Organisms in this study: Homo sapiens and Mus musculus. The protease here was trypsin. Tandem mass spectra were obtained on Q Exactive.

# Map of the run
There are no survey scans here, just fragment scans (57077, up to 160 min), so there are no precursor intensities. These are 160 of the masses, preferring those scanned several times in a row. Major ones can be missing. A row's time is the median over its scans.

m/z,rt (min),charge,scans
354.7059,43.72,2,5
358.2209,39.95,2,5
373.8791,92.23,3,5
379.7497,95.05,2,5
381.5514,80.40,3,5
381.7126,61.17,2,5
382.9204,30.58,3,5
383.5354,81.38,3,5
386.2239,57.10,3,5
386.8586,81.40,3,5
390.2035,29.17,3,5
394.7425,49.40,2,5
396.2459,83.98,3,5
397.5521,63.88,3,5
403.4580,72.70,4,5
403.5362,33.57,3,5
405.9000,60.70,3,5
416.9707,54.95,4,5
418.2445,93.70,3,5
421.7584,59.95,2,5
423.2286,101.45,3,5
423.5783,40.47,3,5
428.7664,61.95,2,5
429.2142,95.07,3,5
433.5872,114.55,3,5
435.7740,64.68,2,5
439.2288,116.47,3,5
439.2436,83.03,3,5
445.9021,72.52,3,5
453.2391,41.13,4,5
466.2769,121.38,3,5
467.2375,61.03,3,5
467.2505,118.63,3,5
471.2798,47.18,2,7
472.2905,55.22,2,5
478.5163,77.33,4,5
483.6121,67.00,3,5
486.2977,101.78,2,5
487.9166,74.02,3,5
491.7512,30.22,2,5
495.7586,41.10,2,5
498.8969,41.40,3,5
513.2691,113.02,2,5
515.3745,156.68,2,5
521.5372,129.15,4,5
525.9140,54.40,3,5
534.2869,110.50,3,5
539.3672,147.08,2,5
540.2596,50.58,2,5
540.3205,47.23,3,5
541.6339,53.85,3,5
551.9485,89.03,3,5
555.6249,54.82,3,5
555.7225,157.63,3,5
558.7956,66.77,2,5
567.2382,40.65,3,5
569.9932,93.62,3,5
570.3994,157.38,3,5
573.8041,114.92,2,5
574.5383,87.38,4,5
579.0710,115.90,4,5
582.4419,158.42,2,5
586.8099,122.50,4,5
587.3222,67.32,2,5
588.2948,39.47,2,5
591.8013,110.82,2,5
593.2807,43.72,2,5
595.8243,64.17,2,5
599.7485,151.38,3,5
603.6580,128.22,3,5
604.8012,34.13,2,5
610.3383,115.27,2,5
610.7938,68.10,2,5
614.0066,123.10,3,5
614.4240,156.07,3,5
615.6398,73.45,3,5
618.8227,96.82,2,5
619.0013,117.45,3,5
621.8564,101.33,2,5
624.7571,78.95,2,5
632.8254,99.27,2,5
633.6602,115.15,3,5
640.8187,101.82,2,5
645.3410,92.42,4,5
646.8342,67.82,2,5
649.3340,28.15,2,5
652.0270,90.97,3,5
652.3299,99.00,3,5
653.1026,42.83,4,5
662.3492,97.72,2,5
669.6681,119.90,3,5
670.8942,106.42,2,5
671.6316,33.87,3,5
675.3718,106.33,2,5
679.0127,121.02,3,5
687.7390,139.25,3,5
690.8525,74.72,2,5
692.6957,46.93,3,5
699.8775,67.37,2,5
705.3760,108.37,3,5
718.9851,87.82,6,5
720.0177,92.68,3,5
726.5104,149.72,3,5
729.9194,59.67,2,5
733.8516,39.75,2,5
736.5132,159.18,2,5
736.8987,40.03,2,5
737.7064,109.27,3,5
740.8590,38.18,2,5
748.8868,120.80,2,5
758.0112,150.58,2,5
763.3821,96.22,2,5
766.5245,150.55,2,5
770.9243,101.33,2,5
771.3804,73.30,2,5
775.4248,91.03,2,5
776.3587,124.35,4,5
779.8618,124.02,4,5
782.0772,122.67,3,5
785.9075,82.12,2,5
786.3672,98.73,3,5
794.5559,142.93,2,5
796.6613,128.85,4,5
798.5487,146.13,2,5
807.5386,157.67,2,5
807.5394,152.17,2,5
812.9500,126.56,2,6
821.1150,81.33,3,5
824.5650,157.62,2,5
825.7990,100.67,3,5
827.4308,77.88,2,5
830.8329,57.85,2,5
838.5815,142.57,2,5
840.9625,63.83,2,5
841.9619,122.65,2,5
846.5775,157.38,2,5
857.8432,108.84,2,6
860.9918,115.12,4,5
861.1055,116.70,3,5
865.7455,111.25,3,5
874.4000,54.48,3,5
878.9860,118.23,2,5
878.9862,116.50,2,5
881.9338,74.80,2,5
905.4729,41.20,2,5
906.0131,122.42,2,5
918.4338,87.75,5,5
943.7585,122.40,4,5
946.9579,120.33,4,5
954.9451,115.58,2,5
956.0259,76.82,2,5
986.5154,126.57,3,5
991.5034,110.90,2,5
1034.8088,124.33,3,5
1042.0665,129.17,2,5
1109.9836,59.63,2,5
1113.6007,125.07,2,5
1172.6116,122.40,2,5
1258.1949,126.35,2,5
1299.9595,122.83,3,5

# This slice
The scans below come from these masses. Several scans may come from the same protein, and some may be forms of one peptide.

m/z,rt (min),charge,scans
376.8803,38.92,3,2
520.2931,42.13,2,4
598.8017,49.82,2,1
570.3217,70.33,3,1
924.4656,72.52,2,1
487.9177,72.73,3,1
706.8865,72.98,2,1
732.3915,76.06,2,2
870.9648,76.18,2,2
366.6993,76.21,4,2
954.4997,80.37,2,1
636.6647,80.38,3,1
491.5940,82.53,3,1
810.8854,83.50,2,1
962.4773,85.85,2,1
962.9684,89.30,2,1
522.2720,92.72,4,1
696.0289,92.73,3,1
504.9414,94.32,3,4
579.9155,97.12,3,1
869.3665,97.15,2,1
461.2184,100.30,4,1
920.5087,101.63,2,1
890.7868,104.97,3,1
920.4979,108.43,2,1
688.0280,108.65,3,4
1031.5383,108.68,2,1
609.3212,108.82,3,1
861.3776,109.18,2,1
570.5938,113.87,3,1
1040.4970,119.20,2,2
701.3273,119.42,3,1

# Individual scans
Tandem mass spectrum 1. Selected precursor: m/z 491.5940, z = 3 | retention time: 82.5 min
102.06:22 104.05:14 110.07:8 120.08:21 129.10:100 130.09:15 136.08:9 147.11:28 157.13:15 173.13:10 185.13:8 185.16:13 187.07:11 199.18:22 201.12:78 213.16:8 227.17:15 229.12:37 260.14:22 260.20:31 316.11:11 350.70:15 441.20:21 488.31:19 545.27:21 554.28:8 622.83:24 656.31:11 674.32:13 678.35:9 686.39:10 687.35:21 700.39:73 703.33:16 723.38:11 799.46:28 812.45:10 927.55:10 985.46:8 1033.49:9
Annotated peaks:
* 147.11 = y1 +K
* 260.20 = y2 +I
* 488.31 = y4 +VE
* 700.39 = y6 +PD
* 350.70 = y6++
* 927.55 = y8 +KV
* 622.83 = y11++ +GEM
* 687.35 = y12++ +E
* 229.12 = b2 +VE
* 674.32 = b6
* 985.46 = b9 +VPD
* 129.10 = y1-H2O
* 130.09 = y1-NH3
* 678.35 = y12-H2O++
* 656.31 = b6-H2O
* 201.12 = a2
* 187.07 = int(EG)
* 260.14 = int(MK)
* 316.11 = int(EGE)
* 441.20 = int(PDVE)
* 554.28 = int(PDVEI)
* 102.06 = immonium E
* 104.05 = immonium M
Assignment: VEGEMKVPDVEIK
Probability correct: 99%
Could also be: n/a

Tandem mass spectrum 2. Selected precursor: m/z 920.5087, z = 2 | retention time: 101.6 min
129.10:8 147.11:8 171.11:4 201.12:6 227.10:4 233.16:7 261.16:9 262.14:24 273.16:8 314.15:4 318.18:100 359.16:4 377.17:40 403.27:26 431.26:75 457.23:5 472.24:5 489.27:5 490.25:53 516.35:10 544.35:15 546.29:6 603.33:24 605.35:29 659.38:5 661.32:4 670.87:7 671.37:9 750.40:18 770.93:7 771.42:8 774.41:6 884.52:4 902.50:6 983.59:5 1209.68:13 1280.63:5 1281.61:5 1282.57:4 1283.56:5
Annotated peaks:
* 147.11 = y1 +K
* 884.52 = y8
* 983.59 = y9 +V
* 129.10 = y1-H2O
* 1280.63 = b12-NH3
Assignment: APKISM[+15.9949]PDVDLNLKGPK as its M+1 isotope
Probability correct: 25%
Could also be: APKISM[+15.9949]PDVDLNIKGPK as its M+1 isotope (25%)
Mass alone cannot separate the I and L versions.

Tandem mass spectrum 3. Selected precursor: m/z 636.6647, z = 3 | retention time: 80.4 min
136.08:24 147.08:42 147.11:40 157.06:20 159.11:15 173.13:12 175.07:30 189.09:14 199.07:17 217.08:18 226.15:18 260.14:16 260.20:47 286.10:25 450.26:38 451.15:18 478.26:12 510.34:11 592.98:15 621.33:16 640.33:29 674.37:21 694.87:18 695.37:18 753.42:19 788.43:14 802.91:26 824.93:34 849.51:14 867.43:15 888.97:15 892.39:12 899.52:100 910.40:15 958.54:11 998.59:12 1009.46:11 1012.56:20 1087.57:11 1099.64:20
Annotated peaks:
* 147.11 = y1 +K
* 260.20 = y2 +I
* 674.37 = y6
* 899.52 = y8 +PK
* 450.26 = y8++
* 998.59 = y9 +V
* 1099.64 = y10 +T
* 824.93 = y15++
* 888.97 = y16++ +K
* 592.98 = y16+++
* 260.14 = b2 +MK
* 910.40 = b8
* 1009.46 = b9 +V
* 892.39 = b8-H2O
* 226.15 = int(PK)
* 451.15 = int(GDYD)
* 640.33 = int(PKVEGE)
* 136.08 = immonium Y
Assignment: MKGDYDVTVPKVEGEIK
Probability correct: 99%
Could also be: n/a

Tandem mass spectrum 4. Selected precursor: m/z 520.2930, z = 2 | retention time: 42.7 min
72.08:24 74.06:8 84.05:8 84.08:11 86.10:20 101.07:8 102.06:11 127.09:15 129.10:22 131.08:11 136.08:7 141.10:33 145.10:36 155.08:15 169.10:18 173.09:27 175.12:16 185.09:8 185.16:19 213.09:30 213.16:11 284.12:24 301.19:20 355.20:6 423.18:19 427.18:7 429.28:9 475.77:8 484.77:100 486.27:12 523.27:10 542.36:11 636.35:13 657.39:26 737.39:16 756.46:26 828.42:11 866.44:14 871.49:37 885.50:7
Annotated peaks:
* 301.19 = y3 +GPK
* 429.28 = y4 +K
* 542.36 = y5 +I
* 657.39 = y6 +D
* 756.46 = y7 +V
* 871.49 = y8 +D
* 484.77 = y9++ +P
* 169.10 = b2 +AP
* 284.12 = b3 +D
* 129.10 = y1-H2O
* 475.77 = y9-H2O++
* 141.10 = a2
* 127.09 = int(GP-CO)
* 155.08 = int(GP)
* 185.09 = int(PD-CO)
* 213.09 = int(PD)
* 427.18 = int(PDVD)
* 72.08 = immonium V
* 84.08 = immonium K-NH3
* 86.10 = immonium L/I
Assignment: APDVDIKGPK
Probability correct: 98%
Could also be: n/a

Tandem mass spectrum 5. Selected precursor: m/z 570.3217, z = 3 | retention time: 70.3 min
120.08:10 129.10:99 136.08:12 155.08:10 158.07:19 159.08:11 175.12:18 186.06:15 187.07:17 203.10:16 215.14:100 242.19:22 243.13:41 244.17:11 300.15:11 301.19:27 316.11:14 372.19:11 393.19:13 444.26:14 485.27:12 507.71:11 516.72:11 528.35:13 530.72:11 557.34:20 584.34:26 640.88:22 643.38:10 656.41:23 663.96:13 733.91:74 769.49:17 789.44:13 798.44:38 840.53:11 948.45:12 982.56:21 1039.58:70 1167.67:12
Annotated peaks:
* 244.17 = y2 +PK
* 301.19 = y3 +G
* 528.35 = y5 +VK
* 643.38 = y6 +D
* 982.56 = y9 +PEL
* 1039.58 = y10 +G
* 1167.67 = y11 +K
* 584.34 = y11++
* 640.88 = y12++ +L
* 733.91 = y14++ +GE
* 798.44 = y15++ +E
* 243.13 = b2 +LE
* 300.15 = b3 +G
* 129.10 = y1-H2O
* 789.44 = y15-H2O++
* 215.14 = a2
* 155.08 = int(GP)
* 159.08 = int(EG-CO)
* 187.07 = int(EG)
* 242.19 = int(LK)
* 316.11 = int(EGE)
Assignment: LEGELKGPELDVKGPK
Probability correct: 99%
Could also be: n/a

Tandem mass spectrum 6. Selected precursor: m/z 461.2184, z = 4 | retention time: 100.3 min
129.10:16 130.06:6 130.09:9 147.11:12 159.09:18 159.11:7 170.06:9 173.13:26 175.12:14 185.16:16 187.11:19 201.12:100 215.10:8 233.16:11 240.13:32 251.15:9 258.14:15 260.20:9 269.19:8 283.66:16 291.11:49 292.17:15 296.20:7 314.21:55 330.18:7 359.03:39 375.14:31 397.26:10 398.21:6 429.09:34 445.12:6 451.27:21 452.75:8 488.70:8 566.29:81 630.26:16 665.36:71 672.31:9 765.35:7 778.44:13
Annotated peaks:
* 147.11 = y1 +K
* 260.20 = y2 +L
* 397.26 = y3 +H
* 292.17 = y4++ +W
* 398.21 = y6++ +PD
* 672.31 = y11++
* 215.10 = b2 +VD
* 129.10 = y1-H2O
* 130.09 = y1-NH3
* 283.66 = y4-NH3++
* 187.11 = a2
* 159.09 = immonium W
Assignment: VDVNAPDVQAPDWHLK and a calcium ion in place of two protons (+37.947 Da), position not fixed by the fragments
Probability correct: 40%
Could also be: n/a

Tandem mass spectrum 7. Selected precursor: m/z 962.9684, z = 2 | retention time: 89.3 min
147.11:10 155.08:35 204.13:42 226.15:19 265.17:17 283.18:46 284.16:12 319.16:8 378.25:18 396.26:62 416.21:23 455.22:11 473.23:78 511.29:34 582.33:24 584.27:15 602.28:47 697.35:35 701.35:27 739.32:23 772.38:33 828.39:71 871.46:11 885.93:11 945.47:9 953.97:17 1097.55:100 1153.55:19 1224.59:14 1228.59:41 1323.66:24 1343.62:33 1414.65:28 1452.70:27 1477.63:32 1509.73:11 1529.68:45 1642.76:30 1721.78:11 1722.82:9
Annotated peaks:
* 147.11 = y1 +K
* 204.13 = y2 +G
* 319.16 = y3 +N[+0.9840]
* 416.21 = y4 +P
* 473.23 = y5 +G
* 602.28 = y6 +E
* 701.35 = y7 +V
* 772.38 = y8 +A
* 871.46 = y9 +V
* 1097.55 = y11 +PE
* 1228.59 = y12 +M
* 1343.62 = y13 +D
* 1414.65 = y14 +A
* 1529.68 = y15 +D
* 1642.76 = y16 +L
* 885.93 = y17++ +K
* 155.08 = b2 +GP
* 283.18 = b3 +K
* 396.26 = b4 +L
* 511.29 = b5 +D
* 582.33 = b6 +A
* 697.35 = b7 +D
* 828.39 = b8 +M
* 1153.55 = b11 +PEV
* 1224.59 = b12 +A
* 1323.66 = b13 +V
* 1452.70 = b14 +E
* 1509.73 = b15 +G
* 584.27 = y6-H2O
* 265.17 = b3-H2O
* 378.25 = b4-H2O
* 953.97 = parent-H2O++
* 226.15 = int(PK)
Assignment: GPKLDADMPEVAVEGPN[+0.9840]GK
Probability correct: 99%
Could also be: n/a

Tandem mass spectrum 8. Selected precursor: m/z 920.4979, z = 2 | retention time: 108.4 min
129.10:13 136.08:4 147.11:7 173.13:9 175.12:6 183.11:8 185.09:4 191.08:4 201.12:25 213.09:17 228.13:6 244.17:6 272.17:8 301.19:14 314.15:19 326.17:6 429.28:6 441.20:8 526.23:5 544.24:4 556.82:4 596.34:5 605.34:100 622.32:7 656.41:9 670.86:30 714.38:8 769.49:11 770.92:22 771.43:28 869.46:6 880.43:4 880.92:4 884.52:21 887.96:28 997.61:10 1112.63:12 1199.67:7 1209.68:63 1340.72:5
Annotated peaks:
* 147.11 = y1 +K
* 244.17 = y2 +P
* 301.19 = y3 +G
* 429.28 = y4 +K
* 656.41 = y6 +NL
* 769.49 = y7 +L
* 884.52 = y8 +D
* 129.10 = y1-H2O
Assignment: APKISM[+15.9949]PDVDLNLKGPK as its M+1 isotope
Probability correct: 45%
Could also be: APKISM[+15.9949]PDVDLNIKGPK as its M+1 isotope (45%)
Mass alone cannot separate the I and L versions.

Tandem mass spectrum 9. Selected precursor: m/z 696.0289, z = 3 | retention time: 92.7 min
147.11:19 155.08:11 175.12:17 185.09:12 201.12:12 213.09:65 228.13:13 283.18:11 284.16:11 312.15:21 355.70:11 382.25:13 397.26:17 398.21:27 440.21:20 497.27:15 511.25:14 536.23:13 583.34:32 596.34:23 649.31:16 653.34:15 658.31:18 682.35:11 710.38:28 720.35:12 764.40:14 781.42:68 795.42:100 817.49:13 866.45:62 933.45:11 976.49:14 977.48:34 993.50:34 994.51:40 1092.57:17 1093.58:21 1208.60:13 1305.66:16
Annotated peaks:
* 147.11 = y1 +K
* 397.26 = y3 +HL
* 583.34 = y4 +W
* 795.42 = y6 +PD
* 398.21 = y6++
* 866.45 = y7 +A
* 994.51 = y8 +Q
* 1093.58 = y9 +V
* 1208.60 = y10 +D
* 1305.66 = y11 +P
* 653.34 = y11++
* 155.08 = b2 +GP
* 283.18 = b3 +K
* 382.25 = b4 +V
* 497.27 = b5 +D
* 596.34 = b6 +V
* 710.38 = b7 +N
* 355.70 = b7++
* 781.42 = b8 +A
* 993.50 = b10 +PD
* 1092.57 = b11 +V
* 977.48 = y8-NH3
* 764.40 = b8-NH3
* 185.09 = int(PD-CO)
* 213.09 = int(PD)
* 228.13 = int(VQ)
* 312.15 = int(PDV)
* 440.21 = int(PDVQ)
* 511.25 = int(PDVQA)
* 536.23 = int(PDWH)
* 649.31 = int(PDWHL)
Assignment: GPKVDVNAPDVQAPDWHLK
Probability correct: 99%
Could also be: n/a

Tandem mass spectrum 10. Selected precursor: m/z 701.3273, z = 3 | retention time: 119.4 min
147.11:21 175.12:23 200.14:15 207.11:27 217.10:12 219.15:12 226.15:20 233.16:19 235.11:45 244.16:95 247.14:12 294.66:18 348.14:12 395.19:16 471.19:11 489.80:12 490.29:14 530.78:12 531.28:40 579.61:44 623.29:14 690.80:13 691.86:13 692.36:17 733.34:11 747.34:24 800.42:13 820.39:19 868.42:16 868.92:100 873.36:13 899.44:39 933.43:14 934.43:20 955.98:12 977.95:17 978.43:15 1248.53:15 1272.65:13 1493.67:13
Annotated peaks:
* 147.11 = y1 +K
* 244.16 = y2 +P
* 820.39 = y15++
* 868.92 = y16++ +P
* 579.61 = y16+++
* 934.43 = y17++ +M
* 623.29 = y17+++
* 977.95 = y18++ +S
* 235.11 = b2 +FS
* 873.36 = b16++
* 978.43 = b18++ +LP
* 226.15 = y2-H2O
* 217.10 = b2-H2O
* 348.14 = b3-H2O
* 207.11 = a2
Assignment: FSMPGFKGEGPEVDMNLPK, carrying a sodium ion in place of a proton (+21.982 Da) at an undetermined site
Probability correct: 40%
Could also be: n/a

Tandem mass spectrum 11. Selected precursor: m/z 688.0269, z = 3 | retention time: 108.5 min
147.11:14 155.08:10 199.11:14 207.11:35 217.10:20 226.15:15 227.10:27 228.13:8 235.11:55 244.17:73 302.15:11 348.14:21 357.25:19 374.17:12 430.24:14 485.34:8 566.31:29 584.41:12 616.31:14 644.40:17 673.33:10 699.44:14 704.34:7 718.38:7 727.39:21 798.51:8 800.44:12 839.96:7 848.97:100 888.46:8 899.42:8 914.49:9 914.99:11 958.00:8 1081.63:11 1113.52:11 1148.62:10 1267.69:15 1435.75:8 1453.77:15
Annotated peaks:
* 147.11 = y1 +K
* 244.17 = y2 +P
* 357.25 = y3 +L
* 485.34 = y4 +K
* 584.41 = y5 +V
* 699.44 = y6 +D
* 798.51 = y7 +V
* 1081.63 = y10 +GPE
* 1267.69 = y12 +GE
* 800.44 = y15++ +GFK
* 848.97 = y16++ +P
* 566.31 = y16+++
* 914.49 = y17++ +M
* 958.00 = y18++ +S
* 235.11 = b2 +FS
* 226.15 = y2-H2O
* 839.96 = y16-H2O++
* 217.10 = b2-H2O
* 348.14 = b3-H2O
* 207.11 = a2
* 155.08 = int(PG)
* 199.11 = int(PE-CO)
* 227.10 = int(PE)
* 302.15 = int(PGF)
* 430.24 = int(PGFK)
* 616.31 = int(PGFKGE)
* 914.99 = y17++ isotope
Assignment: FSMPGFKGEGPEVDVKLPK
Probability correct: 99%
Could also be: n/a

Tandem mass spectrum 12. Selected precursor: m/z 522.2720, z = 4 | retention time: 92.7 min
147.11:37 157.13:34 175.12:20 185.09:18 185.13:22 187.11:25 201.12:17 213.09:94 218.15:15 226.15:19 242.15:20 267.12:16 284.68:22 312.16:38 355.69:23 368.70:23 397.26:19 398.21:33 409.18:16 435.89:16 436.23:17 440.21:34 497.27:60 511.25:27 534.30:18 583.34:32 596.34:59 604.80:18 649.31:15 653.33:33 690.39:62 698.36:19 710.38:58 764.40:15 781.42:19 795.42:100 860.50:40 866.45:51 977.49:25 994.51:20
Same neutral mass as scan 9, at another charge and at about the same time. The peaks in common include that scan's y1, y3, y4, y6, y6++, y7, y8 and y11++.
Annotated peaks:
* 147.11 = y1 +K
* 397.26 = y3 +HL
* 583.34 = y4 +W
* 698.36 = y5 +D
* 795.42 = y6 +P
* 398.21 = y6++
* 866.45 = y7 +A
* 994.51 = y8 +Q
* 604.80 = y10++ +DV
* 653.33 = y11++ +P
* 435.89 = y11+++
* 497.27 = b5
* 596.34 = b6 +V
* 710.38 = b7 +N
* 355.69 = b7++
* 781.42 = b8 +A
* 977.49 = y8-NH3
* 764.40 = b8-NH3
* 185.09 = int(PD-CO)
* 213.09 = int(PD)
* 226.15 = int(PK)
* 312.16 = int(PDV)
* 440.21 = int(PDVQ)
* 511.25 = int(PDVQA)
* 649.31 = int(PDWHL)
* 436.23 = y11+++ isotope
Assignment: GPKVDVNAPDVQAPDWHLK
Probability correct: 99%
Could also be: n/a

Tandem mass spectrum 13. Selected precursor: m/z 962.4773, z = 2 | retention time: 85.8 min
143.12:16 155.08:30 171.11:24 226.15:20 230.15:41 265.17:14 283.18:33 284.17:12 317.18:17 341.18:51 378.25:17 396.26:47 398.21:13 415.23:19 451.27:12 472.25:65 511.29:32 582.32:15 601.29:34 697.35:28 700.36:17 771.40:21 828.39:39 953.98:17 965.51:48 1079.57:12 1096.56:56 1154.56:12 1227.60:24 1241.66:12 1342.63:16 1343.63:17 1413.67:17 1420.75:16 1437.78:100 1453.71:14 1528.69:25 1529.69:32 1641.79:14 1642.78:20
Against scan 7, this peptide measures about 0.98 Da lighter. Shared peaks include that scan's b2, b3, b4, b5, b6, b7 and b8. Moved by the same mass: that scan's y4 to 415.23, y5 to 472.25, y6 to 601.29, y7 to 700.36, y8 to 771.40.
Annotated peaks:
* 415.23 = y4
* 472.25 = y5 +G
* 601.29 = y6 +E
* 700.36 = y7 +V
* 771.40 = y8 +A
* 1096.56 = y11 +PEV
* 1227.60 = y12 +M
* 1342.63 = y13 +D
* 1413.67 = y14 +A
* 1528.69 = y15 +D
* 155.08 = b2 +GP
* 283.18 = b3 +K
* 396.26 = b4 +L
* 511.29 = b5 +D
* 582.32 = b6 +A
* 697.35 = b7 +D
* 828.39 = b8 +M
* 265.17 = b3-H2O
* 378.25 = b4-H2O
* 143.12 = int(VA-CO)
* 171.11 = int(VA)
* 226.15 = int(PK)
* 1343.63 = y13 isotope
* 1529.69 = y15 isotope
Assignment: GPKLDADMPEVAVEGPNGK
Probability correct: 99%
Could also be: n/a

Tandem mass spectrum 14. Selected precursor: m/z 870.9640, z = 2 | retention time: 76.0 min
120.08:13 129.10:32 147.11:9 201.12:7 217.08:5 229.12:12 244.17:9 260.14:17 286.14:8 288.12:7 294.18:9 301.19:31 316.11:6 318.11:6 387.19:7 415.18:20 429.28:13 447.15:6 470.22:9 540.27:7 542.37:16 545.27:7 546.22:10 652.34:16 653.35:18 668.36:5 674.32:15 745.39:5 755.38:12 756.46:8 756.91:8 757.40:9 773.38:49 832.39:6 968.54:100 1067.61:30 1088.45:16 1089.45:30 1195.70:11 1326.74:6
Annotated peaks:
* 147.11 = y1 +K
* 244.17 = y2 +P
* 301.19 = y3 +G
* 429.28 = y4 +K
* 542.37 = y5 +I
* 756.46 = y7 +VD
* 968.54 = y9 +PD
* 1067.61 = y10 +V
* 1195.70 = y11 +K
* 1326.74 = y12 +M
* 756.91 = y14++ +GE
* 229.12 = b2 +VE
* 286.14 = b3 +G
* 415.18 = b4 +E
* 546.22 = b5 +M
* 674.32 = b6 +K
* 773.38 = b7 +V
* 129.10 = y1-H2O
* 755.38 = b7-H2O
* 201.12 = a2
* 387.19 = a4
* 745.39 = a7
* 260.14 = int(MK)
* 316.11 = int(EGE)
* 318.11 = int(GEM)
* 447.15 = int(EGEM)
* 540.27 = int(PDVDI)
* 668.36 = int(PDVDIK)
Assignment: VEGEMKVPDVDIKGPK
Probability correct: 99%
Could also be: n/a

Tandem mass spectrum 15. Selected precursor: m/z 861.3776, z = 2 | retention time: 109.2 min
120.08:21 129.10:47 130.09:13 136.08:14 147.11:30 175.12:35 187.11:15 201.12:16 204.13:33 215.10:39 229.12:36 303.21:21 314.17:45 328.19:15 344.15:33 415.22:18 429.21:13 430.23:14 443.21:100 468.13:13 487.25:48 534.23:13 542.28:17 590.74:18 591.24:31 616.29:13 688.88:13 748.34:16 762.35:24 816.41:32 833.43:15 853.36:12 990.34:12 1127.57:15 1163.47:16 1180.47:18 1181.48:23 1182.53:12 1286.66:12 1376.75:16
Annotated peaks:
* 147.11 = y1 +K
* 204.13 = y2 +G
* 430.23 = y4 +PE
* 487.25 = y5 +G
* 616.29 = y6 +E
* 816.41 = y8 +SL
* 1180.47 = y11 +PD[+52.9115]V
* 590.74 = y11++
* 215.10 = b2 +VD
* 314.17 = b3 +V
* 443.21 = b4 +E
* 542.28 = b5 +V
* 129.10 = y1-H2O
* 130.09 = y1-NH3
* 187.11 = a2
* 415.22 = a4
* 201.12 = int(SL)
* 229.12 = int(VE)
* 328.19 = int(VEV)
* 344.15 = int(DVE)
* 468.13 = int(D[+52.9115]VSL)
* 1181.48 = y11 isotope
Assignment: VDVEVPDVSLEGPEGK plus an iron(III) ion in place of three protons (+52.911 Da), site not determined
Probability correct: 90%
Could also be: n/a

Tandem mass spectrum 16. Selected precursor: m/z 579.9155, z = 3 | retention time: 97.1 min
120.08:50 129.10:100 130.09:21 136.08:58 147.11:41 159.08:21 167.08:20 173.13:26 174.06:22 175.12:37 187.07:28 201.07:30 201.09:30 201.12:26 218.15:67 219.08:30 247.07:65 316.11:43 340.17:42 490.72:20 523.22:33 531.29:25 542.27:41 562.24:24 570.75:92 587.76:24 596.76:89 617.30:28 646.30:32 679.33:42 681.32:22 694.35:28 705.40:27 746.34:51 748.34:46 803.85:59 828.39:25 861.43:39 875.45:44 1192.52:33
Annotated peaks:
* 147.11 = y1 +K
* 218.15 = y2 +A
* 1192.52 = y11
* 596.76 = y11++
* 746.34 = y14++ +AEV
* 803.85 = y15++ +D
* 247.07 = b2 +MD
* 129.10 = y1-H2O
* 130.09 = y1-NH3
* 201.12 = y2-NH3
* 587.76 = y11-H2O++
* 219.08 = a2
* 316.11 = int(DAE)
Assignment: MDAEVPDVNIEGPDAK, carrying a calcium ion in place of two protons (+37.947 Da) at an undetermined site
Probability correct: 40%
Could also be: n/a

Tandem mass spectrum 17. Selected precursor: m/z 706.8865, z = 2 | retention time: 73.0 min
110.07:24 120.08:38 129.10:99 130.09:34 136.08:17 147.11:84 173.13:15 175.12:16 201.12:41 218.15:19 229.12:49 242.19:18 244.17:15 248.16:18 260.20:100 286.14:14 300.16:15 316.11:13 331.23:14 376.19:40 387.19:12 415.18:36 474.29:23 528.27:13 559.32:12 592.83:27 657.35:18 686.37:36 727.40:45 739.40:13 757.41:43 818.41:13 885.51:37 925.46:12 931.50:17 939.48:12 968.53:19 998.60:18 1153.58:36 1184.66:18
Annotated peaks:
* 147.11 = y1 +K
* 260.20 = y2 +I
* 474.29 = y4 +VD
* 686.37 = y6 +PD
* 757.41 = y7 +A
* 885.51 = y8 +K
* 998.60 = y9 +I
* 1184.66 = y11 +GE
* 592.83 = y11++
* 657.35 = y12++ +E
* 229.12 = b2 +VE
* 286.14 = b3 +G
* 415.18 = b4 +E
* 528.27 = b5 +I
* 727.40 = b7 +KA
* 939.48 = b9 +PD
* 1153.58 = b11 +VD
* 129.10 = y1-H2O
* 130.09 = y1-NH3
* 242.19 = y2-H2O
* 739.40 = y7-H2O
* 201.12 = a2
* 387.19 = a4
* 300.16 = int(GEI)
* 316.11 = int(EGE)
Assignment: VEGEIKAPDVDIK
Probability correct: 99%
Could also be: n/a

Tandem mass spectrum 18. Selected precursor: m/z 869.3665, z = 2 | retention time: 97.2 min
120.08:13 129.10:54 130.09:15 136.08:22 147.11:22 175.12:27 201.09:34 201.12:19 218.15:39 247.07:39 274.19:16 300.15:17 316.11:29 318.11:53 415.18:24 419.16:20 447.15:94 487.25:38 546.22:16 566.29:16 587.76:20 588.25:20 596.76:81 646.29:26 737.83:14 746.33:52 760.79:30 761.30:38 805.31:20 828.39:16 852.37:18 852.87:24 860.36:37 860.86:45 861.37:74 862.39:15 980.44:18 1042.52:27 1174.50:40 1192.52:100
Annotated peaks:
* 147.11 = y1 +K
* 218.15 = y2 +A
* 487.25 = y5 +GPD
* 1192.52 = y11
* 596.76 = y11++
* 646.29 = y12++ +V
* 746.33 = y14++ +AE
* 247.07 = b2 +MD
* 318.11 = b3 +A
* 447.15 = b4 +E
* 546.22 = b5 +V
* 129.10 = y1-H2O
* 130.09 = y1-NH3
* 201.12 = y2-NH3
* 1174.50 = y11-H2O
* 587.76 = y11-H2O++
* 588.25 = y11-NH3++
* 419.16 = a4
* 860.36 = parent-H2O++
* 860.86 = parent-NH3++
* 201.09 = int(AE)
* 300.15 = int(AEV)
* 316.11 = int(DAE)
* 415.18 = int(DAEV)
Assignment: MDAEVPDVNIEGPDAK plus a calcium ion in place of two protons (+37.947 Da), site not determined
Probability correct: 40%
Could also be: n/a

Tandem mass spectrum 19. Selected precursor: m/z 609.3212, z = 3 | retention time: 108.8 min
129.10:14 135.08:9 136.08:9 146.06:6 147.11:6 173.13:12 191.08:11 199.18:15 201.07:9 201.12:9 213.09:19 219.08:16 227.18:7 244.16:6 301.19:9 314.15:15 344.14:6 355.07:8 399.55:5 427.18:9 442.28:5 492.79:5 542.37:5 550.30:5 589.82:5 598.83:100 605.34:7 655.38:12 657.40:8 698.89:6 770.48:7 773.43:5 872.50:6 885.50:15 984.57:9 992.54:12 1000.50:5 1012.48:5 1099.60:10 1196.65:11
Annotated peaks:
* 147.11 = y1 +K
* 244.16 = y2 +P
* 301.19 = y3 +G
* 542.37 = y5 +LK
* 657.40 = y6 +N[+0.9840]
* 770.48 = y7 +L
* 885.50 = y8 +D
* 984.57 = y9 +V
* 492.79 = y9++
* 1099.60 = y10 +D
* 550.30 = y10++
* 1196.65 = y11 +P
* 598.83 = y11++
* 129.10 = y1-H2O
* 589.82 = y11-H2O++
* 173.13 = int(IS-CO)
* 201.12 = int(IS)
* 213.09 = int(PD)
* 344.14 = int(DLN[+0.9840])
* 427.18 = int(PDVD)
Assignment: APNISM[+15.9949]PDVDLN[+0.9840]LKGPK
Probability correct: 90%
Could also be: n/a

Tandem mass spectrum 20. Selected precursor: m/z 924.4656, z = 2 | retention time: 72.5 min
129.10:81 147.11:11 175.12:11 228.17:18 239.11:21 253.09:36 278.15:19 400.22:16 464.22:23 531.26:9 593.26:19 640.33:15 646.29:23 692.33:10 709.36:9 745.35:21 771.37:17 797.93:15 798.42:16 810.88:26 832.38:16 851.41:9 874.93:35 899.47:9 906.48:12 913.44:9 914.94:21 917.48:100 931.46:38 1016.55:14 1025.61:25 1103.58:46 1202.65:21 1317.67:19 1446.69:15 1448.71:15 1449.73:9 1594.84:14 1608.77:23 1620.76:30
Annotated peaks:
* 147.11 = y1 +K
* 278.15 = y2 +M
* 464.22 = y4 +GE
* 593.26 = y5 +E
* 692.33 = y6 +V
* 917.48 = y8 +PK
* 1016.55 = y9 +V
* 1103.58 = y10 +S
* 1202.65 = y11 +V
* 1317.67 = y12 +D
* 1448.71 = y13 +M
* 1620.76 = y15 +GD
* 810.88 = y15++
* 874.93 = y16++ +K
* 228.17 = b2 +VK
* 400.22 = b4 +GD
* 531.26 = b5 +M
* 646.29 = b6 +D
* 745.35 = b7 +V
* 832.38 = b8 +S
* 931.46 = b9 +V
* 851.41 = b16++
* 129.10 = y1-H2O
* 899.47 = y8-H2O
* 913.44 = b9-H2O
* 640.33 = int(PKVEGE)
Assignment: VKGDMDVSVPKVEGEMK
Probability correct: 99%
Could also be: n/a

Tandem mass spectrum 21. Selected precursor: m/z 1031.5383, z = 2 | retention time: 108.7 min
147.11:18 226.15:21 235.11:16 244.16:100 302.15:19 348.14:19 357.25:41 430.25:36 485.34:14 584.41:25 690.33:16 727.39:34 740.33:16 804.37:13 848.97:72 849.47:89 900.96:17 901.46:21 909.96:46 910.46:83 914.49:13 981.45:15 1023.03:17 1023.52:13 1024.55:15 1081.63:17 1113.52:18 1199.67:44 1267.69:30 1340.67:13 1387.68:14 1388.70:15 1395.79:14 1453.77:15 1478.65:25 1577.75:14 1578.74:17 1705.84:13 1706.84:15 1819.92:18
Same neutral mass as scan 11, in a different charge state and at about the same time. Shared peaks include that scan's y2, y3, y4, y5, y10, y12, y16++ and y17++.
Annotated peaks:
* 147.11 = y1 +K
* 244.16 = y2 +P
* 357.25 = y3 +L
* 485.34 = y4 +K
* 584.41 = y5 +V
* 1081.63 = y10
* 1267.69 = y12 +GE
* 1395.79 = y13 +K
* 848.97 = y16++ +PGF
* 914.49 = y17++ +M
* 235.11 = b2 +FS
* 981.45 = b9
* 1478.65 = b14
* 1577.75 = b15 +V
* 1705.84 = b16 +K
* 909.96 = b17++ +L
* 226.15 = y2-H2O
* 348.14 = b3-H2O
* 900.96 = b17-H2O++
* 901.46 = b17-NH3++
* 1023.03 = parent-NH3++
* 302.15 = int(PGF)
* 430.25 = int(PGFK)
* 849.47 = y16++ isotope
* 910.46 = b17++ isotope
* 1706.84 = b16 isotope
Assignment: FSMPGFKGEGPEVDVKLPK
Probability correct: 99%
Could also be: n/a

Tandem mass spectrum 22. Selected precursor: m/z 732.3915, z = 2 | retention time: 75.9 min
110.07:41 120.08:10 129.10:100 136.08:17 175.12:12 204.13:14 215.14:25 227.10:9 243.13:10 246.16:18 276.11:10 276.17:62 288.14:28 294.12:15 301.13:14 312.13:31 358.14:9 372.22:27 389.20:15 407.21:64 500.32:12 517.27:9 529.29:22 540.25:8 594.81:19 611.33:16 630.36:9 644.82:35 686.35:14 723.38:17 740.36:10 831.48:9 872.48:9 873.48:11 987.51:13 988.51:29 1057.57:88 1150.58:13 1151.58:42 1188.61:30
Annotated peaks:
* 372.22 = y3 +PQK
* 500.32 = y4 +K
* 831.48 = y7 +MSI
* 1057.57 = y9 +PE
* 529.29 = y9++
* 1188.61 = y10 +M
* 594.81 = y10++
* 276.17 = b2 +FK
* 407.21 = b3 +M
* 129.10 = y1-H2O
* 389.20 = b3-H2O
* 723.38 = parent-H2O++
* 358.14 = int(MPE)
* 686.35 = int(PEMSIK)
* 120.08 = immonium F
Assignment: FKMPEMSIKPQK
Probability correct: 90%
Could also be: n/a
Apparently also in the isolation window: SSHYDELLAAEAR, 2+, precursor 731.35. Ions: y1 175.12, y2 246.16, b3 312.13, y5 517.27, y6 630.36, y8 872.48, y9 987.51, y10 1150.58

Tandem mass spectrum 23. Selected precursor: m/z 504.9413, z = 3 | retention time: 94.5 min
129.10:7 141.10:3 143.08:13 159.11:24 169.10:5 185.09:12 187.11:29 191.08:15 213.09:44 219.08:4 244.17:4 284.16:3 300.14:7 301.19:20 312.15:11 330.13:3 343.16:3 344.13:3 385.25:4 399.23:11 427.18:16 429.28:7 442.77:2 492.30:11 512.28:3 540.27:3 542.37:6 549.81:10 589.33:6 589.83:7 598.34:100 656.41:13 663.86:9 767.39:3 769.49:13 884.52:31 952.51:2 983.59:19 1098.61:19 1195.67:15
Annotated peaks:
* 244.17 = y2 +PK
* 301.19 = y3 +G
* 429.28 = y4 +K
* 542.37 = y5 +L
* 656.41 = y6 +N
* 769.49 = y7 +L
* 385.25 = y7++
* 884.52 = y8 +D
* 442.77 = y8++
* 983.59 = y9 +V
* 492.30 = y9++
* 1098.61 = y10 +D
* 549.81 = y10++
* 1195.67 = y11 +P
* 598.34 = y11++
* 399.23 = y11+++
* 663.86 = y12++ +M
* 187.11 = b2 +VS
* 129.10 = y1-H2O
* 284.16 = y3-NH3
* 589.33 = y11-H2O++
* 589.83 = y11-NH3++
* 169.10 = b2-H2O
* 300.14 = b3-H2O
* 159.11 = a2
* 185.09 = int(PD-CO)
* 191.08 = int(SM-CO)
* 213.09 = int(PD)
* 219.08 = int(SM)
* 312.15 = int(PDV)
* 330.13 = int(DVD)
* 343.16 = int(DLN)
* 344.13 = int(MPD)
* 427.18 = int(PDVD)
* 540.27 = int(PDVDL)
Assignment: VSMPDVDLNLKGPK
Probability correct: 99%
Could also be: n/a

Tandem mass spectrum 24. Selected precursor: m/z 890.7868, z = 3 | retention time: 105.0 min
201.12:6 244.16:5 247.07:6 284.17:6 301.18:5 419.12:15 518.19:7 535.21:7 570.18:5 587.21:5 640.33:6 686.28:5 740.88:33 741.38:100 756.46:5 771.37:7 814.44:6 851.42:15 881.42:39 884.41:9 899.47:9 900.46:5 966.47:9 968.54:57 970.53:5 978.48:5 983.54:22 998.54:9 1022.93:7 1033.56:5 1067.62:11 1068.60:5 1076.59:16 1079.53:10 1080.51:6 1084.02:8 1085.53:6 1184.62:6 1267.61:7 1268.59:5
Annotated peaks:
* 244.16 = y2 +PK
* 301.18 = y3 +G
* 756.46 = y7
* 968.54 = y9 +PD
* 1067.62 = y10 +V
Assignment: GDVDVSLPEVEGEM[+15.9949]KVPDVDIKGPK as its M+2 isotope
Probability correct: 60%
Could also be: n/a

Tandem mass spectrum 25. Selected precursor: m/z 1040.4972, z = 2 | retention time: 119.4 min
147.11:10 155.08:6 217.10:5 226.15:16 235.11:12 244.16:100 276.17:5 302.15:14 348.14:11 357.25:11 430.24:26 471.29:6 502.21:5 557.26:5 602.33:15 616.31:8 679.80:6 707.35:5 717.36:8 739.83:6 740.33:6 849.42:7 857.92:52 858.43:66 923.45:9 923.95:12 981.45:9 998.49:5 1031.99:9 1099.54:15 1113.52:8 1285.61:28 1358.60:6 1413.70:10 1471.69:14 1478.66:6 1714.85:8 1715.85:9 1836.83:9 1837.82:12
Annotated peaks:
* 147.11 = y1 +K
* 244.16 = y2 +P
* 357.25 = y3 +L
* 471.29 = y4 +N
* 602.33 = y5 +M
* 717.36 = y6 +D
* 1099.54 = y10
* 1285.61 = y12 +GE
* 1413.70 = y13 +K
* 707.35 = y13++
* 1714.85 = y16 +PGF
* 857.92 = y16++
* 923.45 = y17++ +M
* 235.11 = b2 +FS
* 981.45 = b9
* 1478.66 = b14
* 739.83 = b14++
* 1836.83 = b17 +MNL
* 226.15 = y2-H2O
* 849.42 = y16-NH3++
* 217.10 = b2-H2O
* 348.14 = b3-H2O
* 502.21 = b5-H2O
* 155.08 = int(PG)
* 276.17 = int(FK)
* 302.15 = int(PGF)
* 430.24 = int(PGFK)
* 616.31 = int(PGFKGE)
* 740.33 = b14++ isotope
* 858.43 = y16++ isotope
* 923.95 = y17++ isotope
* 1715.85 = y16 isotope
* 1837.82 = b17 isotope
Assignment: FSMPGFKGEGPEVDMNLPK
Probability correct: 99%
Could also be: n/a

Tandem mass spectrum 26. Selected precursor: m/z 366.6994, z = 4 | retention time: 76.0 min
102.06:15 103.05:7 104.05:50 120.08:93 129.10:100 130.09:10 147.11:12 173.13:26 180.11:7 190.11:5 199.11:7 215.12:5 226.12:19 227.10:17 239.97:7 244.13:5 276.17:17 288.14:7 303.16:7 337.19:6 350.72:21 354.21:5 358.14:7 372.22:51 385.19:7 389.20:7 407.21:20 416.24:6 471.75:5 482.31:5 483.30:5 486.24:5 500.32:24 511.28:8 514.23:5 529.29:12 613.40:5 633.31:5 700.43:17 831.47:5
The same neutral mass as scan 22, at another charge and at about the same time. The peaks in common include that scan's b2, b3, y3, y4, y7 and y9++.
Annotated peaks:
* 147.11 = y1 +K
* 372.22 = y3 +PQ
* 500.32 = y4 +K
* 613.40 = y5 +I
* 700.43 = y6 +S
* 350.72 = y6++
* 831.47 = y7 +M
* 416.24 = y7++
* 529.29 = y9++ +PE
* 276.17 = b2 +FK
* 407.21 = b3 +M
* 633.31 = b5 +PE
* 129.10 = y1-H2O
* 130.09 = y1-NH3
* 354.21 = y3-H2O
* 482.31 = y4-H2O
* 483.30 = y4-NH3
* 471.75 = y8-H2O++
* 389.20 = b3-H2O
* 199.11 = int(PE-CO)
* 226.12 = int(PQ)
* 227.10 = int(PE)
* 358.14 = int(MPE)
* 486.24 = int(KMPE)
* 102.06 = immonium E
* 104.05 = immonium M
* 120.08 = immonium F
Assignment: FKMPEMSIKPQK
Probability correct: 99%
Could also be: n/a

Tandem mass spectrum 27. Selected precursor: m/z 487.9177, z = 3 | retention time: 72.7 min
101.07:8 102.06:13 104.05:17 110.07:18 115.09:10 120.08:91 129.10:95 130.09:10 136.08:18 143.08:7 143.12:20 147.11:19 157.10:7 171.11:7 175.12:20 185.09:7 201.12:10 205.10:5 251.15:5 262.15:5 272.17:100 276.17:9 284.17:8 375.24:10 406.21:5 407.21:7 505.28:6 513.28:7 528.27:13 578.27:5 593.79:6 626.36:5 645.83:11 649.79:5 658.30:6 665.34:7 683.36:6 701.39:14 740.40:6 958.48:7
Annotated peaks:
* 147.11 = y1 +K
* 284.17 = y2 +H
* 513.28 = y4 +QT
* 626.36 = y5 +I
* 740.40 = y6 +N
* 958.48 = y8 +SM
* 528.27 = y9++ +P
* 593.79 = y10++ +M
* 276.17 = b2 +FK
* 407.21 = b3 +M
* 129.10 = y1-H2O
* 130.09 = y1-NH3
* 101.07 = immonium Q
* 104.05 = immonium M
* 110.07 = immonium H
* 120.08 = immonium F
Assignment: FKMPSMNIQTHK
Probability correct: 99%
Could also be: n/a

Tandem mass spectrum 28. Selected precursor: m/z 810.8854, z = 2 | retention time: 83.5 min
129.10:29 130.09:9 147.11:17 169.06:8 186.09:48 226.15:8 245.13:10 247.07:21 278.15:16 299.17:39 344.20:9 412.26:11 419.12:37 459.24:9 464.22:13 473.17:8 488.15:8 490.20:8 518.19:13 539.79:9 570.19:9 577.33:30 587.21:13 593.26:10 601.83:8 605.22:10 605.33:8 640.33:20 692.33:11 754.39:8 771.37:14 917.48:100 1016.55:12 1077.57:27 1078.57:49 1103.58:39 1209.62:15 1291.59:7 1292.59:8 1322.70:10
Compared with scan 20, the neutral mass is about 227.16 Da lighter. The peaks in common include that scan's y1, y2, y4, y5, y6, y8, y9 and y10. Shifted by that mass: that scan's b6 to 419.12 (b4 here), b7 to 518.19 (b5 here), b8 to 605.22 (b6 here).
Annotated peaks:
* 147.11 = y1 +K
* 278.15 = y2 +M
* 464.22 = y4 +GE
* 593.26 = y5 +E
* 692.33 = y6 +V
* 917.48 = y8 +PK
* 459.24 = y8++
* 1016.55 = y9 +V
* 1103.58 = y10 +S
* 601.83 = y11++ +V
* 419.12 = b4
* 518.19 = b5 +V
* 605.22 = b6 +S
* 129.10 = y1-H2O
* 130.09 = y1-NH3
* 587.21 = b6-H2O
* 490.20 = a5
* 226.15 = int(PK)
* 247.07 = int(DM)
* 412.26 = int(SVPK)
* 640.33 = int(PKVEGE)
Assignment: GDMDVSVPKVEGEMK
Probability correct: 99%
Could also be: n/a

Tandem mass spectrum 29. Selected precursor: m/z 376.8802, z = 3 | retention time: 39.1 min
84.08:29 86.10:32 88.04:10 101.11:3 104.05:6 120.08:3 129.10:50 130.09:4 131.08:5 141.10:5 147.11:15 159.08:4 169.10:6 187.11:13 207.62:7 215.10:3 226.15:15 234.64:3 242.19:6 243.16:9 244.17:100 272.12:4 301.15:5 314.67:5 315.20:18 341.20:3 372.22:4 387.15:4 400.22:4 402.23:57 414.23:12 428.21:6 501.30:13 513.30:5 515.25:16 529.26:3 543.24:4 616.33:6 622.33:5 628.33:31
Annotated peaks:
* 147.11 = y1 +K
* 244.17 = y2 +P
* 315.20 = y3 +A
* 402.23 = y4 +S
* 501.30 = y5 +V
* 616.33 = y6 +D
* 242.19 = b2 +IK
* 414.23 = b4 +GD
* 207.62 = b4++
* 513.30 = b5 +V
* 628.33 = b6 +D
* 314.67 = b6++
* 129.10 = y1-H2O
* 130.09 = y1-NH3
* 226.15 = y2-H2O
* 141.10 = b3-H2O++
* 131.08 = int(SA-CO)
* 159.08 = int(SA)
* 169.10 = int(AP)
* 187.11 = int(VS)
* 215.10 = int(DV)
* 272.12 = int(GDV)
* 301.15 = int(KGD)
* 387.15 = int(GDVD)
* 400.22 = int(KGDV)
* 84.08 = immonium K-NH3
* 86.10 = immonium L/I
* 88.04 = immonium D
* 101.11 = immonium K
Assignment: IKGDVDVSAPK
Probability correct: 98%
Could also be: n/a

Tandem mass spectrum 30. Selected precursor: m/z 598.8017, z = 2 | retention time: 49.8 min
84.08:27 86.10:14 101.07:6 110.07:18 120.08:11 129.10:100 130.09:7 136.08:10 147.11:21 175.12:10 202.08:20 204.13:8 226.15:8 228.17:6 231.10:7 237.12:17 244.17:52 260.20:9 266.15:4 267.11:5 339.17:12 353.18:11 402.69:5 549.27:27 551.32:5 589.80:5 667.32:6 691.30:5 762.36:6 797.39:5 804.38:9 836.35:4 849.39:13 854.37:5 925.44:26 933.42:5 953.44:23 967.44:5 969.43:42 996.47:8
Against scan 20, the neutral mass is about 651.33 Da lighter. Recurring here: scan 20's b2 and y1. Shifted by that mass, divided by the ion's charge: that scan's y13 to 797.39 (y7 here), y15 to 969.43 (y9 here), y16++ to 549.27 (y10++ here).
Annotated peaks:
* 147.11 = y1 +K
* 244.17 = y2 +P
* 797.39 = y7
* 969.43 = y9 +GD
* 549.27 = y10++ +K
* 228.17 = b2 +VK
* 854.37 = b8
* 953.44 = b9 +V
* 129.10 = y1-H2O
* 130.09 = y1-NH3
* 226.15 = y2-H2O
* 836.35 = b8-H2O
* 925.44 = a9
* 589.80 = parent-H2O++
* 84.08 = immonium K-NH3
Assignment: VKGDMDVSVPK + a sodium ion in place of a proton (+21.982 Da) (site open)
Probability correct: 90%
Could also be: n/a

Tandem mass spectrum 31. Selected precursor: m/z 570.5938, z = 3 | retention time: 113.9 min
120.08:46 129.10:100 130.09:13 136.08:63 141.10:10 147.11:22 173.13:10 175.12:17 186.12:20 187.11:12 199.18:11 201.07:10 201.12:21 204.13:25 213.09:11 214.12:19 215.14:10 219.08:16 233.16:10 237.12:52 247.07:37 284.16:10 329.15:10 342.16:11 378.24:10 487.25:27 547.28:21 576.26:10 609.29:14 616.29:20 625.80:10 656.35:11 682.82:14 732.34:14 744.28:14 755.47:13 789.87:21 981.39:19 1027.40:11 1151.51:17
Annotated peaks:
* 147.11 = y1 +K
* 204.13 = y2 +G
* 487.25 = y5 +GPE
* 616.29 = y6 +E
* 1151.51 = y11
* 576.26 = y11++
* 625.80 = y12++ +V
* 682.82 = y13++ +N
* 789.87 = y15++ +DV
* 247.07 = b2 +MD
* 981.39 = b9
* 129.10 = y1-H2O
* 130.09 = y1-NH3
* 186.12 = y2-H2O
* 187.11 = y2-NH3
* 219.08 = a2
* 329.15 = int(DVN)
Assignment: MDVNVGDIDIEGPEGK plus a sodium ion in place of a proton (+21.982 Da), site not determined
Probability correct: 90%
Could also be: n/a

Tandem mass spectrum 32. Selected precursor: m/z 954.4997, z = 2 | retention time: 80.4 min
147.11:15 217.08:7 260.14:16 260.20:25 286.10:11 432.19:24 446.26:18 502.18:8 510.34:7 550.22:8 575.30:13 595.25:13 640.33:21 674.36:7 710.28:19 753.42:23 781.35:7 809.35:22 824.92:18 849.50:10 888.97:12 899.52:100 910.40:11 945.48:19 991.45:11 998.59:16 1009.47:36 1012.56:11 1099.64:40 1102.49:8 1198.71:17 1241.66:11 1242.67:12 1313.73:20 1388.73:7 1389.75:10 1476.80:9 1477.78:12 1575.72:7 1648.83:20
The same neutral mass as scan 3, at another charge and at about the same time. Recurring here: that scan's y1, y2, y6, y8, y9, y10, y15++ and y16++.
Annotated peaks:
* 147.11 = y1 +K
* 260.20 = y2 +I
* 446.26 = y4 +GE
* 575.30 = y5 +E
* 674.36 = y6 +V
* 899.52 = y8 +PK
* 998.59 = y9 +V
* 1099.64 = y10 +T
* 1198.71 = y11 +V
* 1313.73 = y12 +D
* 1476.80 = y13 +Y
* 1648.83 = y15 +GD
* 824.92 = y15++
* 888.97 = y16++ +K
* 260.14 = b2 +MK
* 432.19 = b4 +GD
* 595.25 = b5 +Y
* 710.28 = b6 +D
* 809.35 = b7 +V
* 910.40 = b8 +T
* 1009.47 = b9 +V
* 991.45 = b9-H2O
* 781.35 = a7
* 945.48 = parent-H2O++
* 640.33 = int(PKVEGE)
Assignment: MKGDYDVTVPKVEGEIK
Probability correct: 90%
Could also be: n/a

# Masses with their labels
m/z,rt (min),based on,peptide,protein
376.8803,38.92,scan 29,IKGDVDVSAPK,AHNAK
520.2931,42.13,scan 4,APDVDIKGPK,AHNAK
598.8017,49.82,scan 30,"VKGDMDVSVPK, carrying a sodium ion in place of a proton (+21.982 Da) at an undetermined site",AHNAK
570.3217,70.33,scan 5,LEGELKGPELDVKGPK,AHNAK
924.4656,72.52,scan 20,VKGDMDVSVPKVEGEMK,AHNAK
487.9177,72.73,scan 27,FKMPSMNIQTHK,AHNAK
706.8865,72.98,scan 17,VEGEIKAPDVDIK,AHNAK
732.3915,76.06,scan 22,FKMPEMSIKPQK,AHNAK
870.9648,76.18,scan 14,VEGEMKVPDVDIKGPK,AHNAK
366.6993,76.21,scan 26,FKMPEMSIKPQK,AHNAK
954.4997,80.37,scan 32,MKGDYDVTVPKVEGEIK,AHNAK
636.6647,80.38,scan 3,MKGDYDVTVPKVEGEIK,AHNAK
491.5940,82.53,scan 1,VEGEMKVPDVEIK,AHNAK
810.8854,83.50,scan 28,GDMDVSVPKVEGEMK,AHNAK
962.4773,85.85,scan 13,GPKLDADMPEVAVEGPNGK,AHNAK
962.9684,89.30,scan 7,GPKLDADMPEVAVEGPN[+0.9840]GK,AHNAK
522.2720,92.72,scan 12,GPKVDVNAPDVQAPDWHLK,AHNAK
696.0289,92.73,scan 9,GPKVDVNAPDVQAPDWHLK,AHNAK
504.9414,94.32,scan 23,VSMPDVDLNLKGPK,AHNAK
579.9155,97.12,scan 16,MDAEVPDVNIEGPDAK with a calcium ion in place of two protons (+37.947 Da); the site is not settled (only a guess),"AHNAK, if the peptide is right"
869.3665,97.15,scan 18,MDAEVPDVNIEGPDAK with a calcium ion in place of two protons (+37.947 Da); the site is not settled (only a guess),"AHNAK, if the peptide is right"
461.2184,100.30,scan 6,VDVNAPDVQAPDWHLK with a calcium ion in place of two protons (+37.947 Da); the site is not settled (only a guess),"AHNAK, if the peptide is right"
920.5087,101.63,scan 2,APKISM[+15.9949]PDVDLNLKGPK as its M+1 isotope (only a guess),"AHNAK, if the peptide is right"
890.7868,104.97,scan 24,GDVDVSLPEVEGEM[+15.9949]KVPDVDIKGPK as its M+2 isotope (uncertain),"AHNAK, if the peptide is right"
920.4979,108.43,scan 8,APKISM[+15.9949]PDVDLNLKGPK as its M+1 isotope (I or L uncertain),AHNAK
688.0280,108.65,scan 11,FSMPGFKGEGPEVDVKLPK,AHNAK
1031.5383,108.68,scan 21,FSMPGFKGEGPEVDVKLPK,AHNAK
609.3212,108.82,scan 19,APNISM[+15.9949]PDVDLN[+0.9840]LKGPK,AHNAK
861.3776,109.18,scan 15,VDVEVPDVSLEGPEGK with an iron(III) ion in place of three protons (+52.911 Da); the site is not settled,AHNAK
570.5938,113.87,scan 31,MDVNVGDIDIEGPEGK with a sodium ion in place of a proton (+21.982 Da) (unlocalised),AHNAK
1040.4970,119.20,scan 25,FSMPGFKGEGPEVDMNLPK,AHNAK
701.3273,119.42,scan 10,FSMPGFKGEGPEVDMNLPK with a sodium ion in place of a proton (+21.982 Da); the site is not settled (only a guess),"AHNAK, if the peptide is right"

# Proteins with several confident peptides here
- Scans 1, 3, 4, 5, 7, 8, 9, 11, 12, 13, 14, 15, 17, 19, 20, 21, 22, 23, 25, 26, 27, 28, 29, 30, 31 and 32: 21 peptides of Neuroblast differentiation-associated protein AHNAK (AHNAK, Q09666). These scans cover residues 1220-1232, 1290-1305, 1320-1336, 1348-1363, 1390-1408, 1439-1450, 1465-1491, 1518-1536, 1567-1578, 1620-1635, 1667-1683, 1781-1794, 2326-2368, 2450-2466 and 2491-2509 of its 5890 residues. Scans 2, 6, 10, 16, 18 and 24 may belong here too.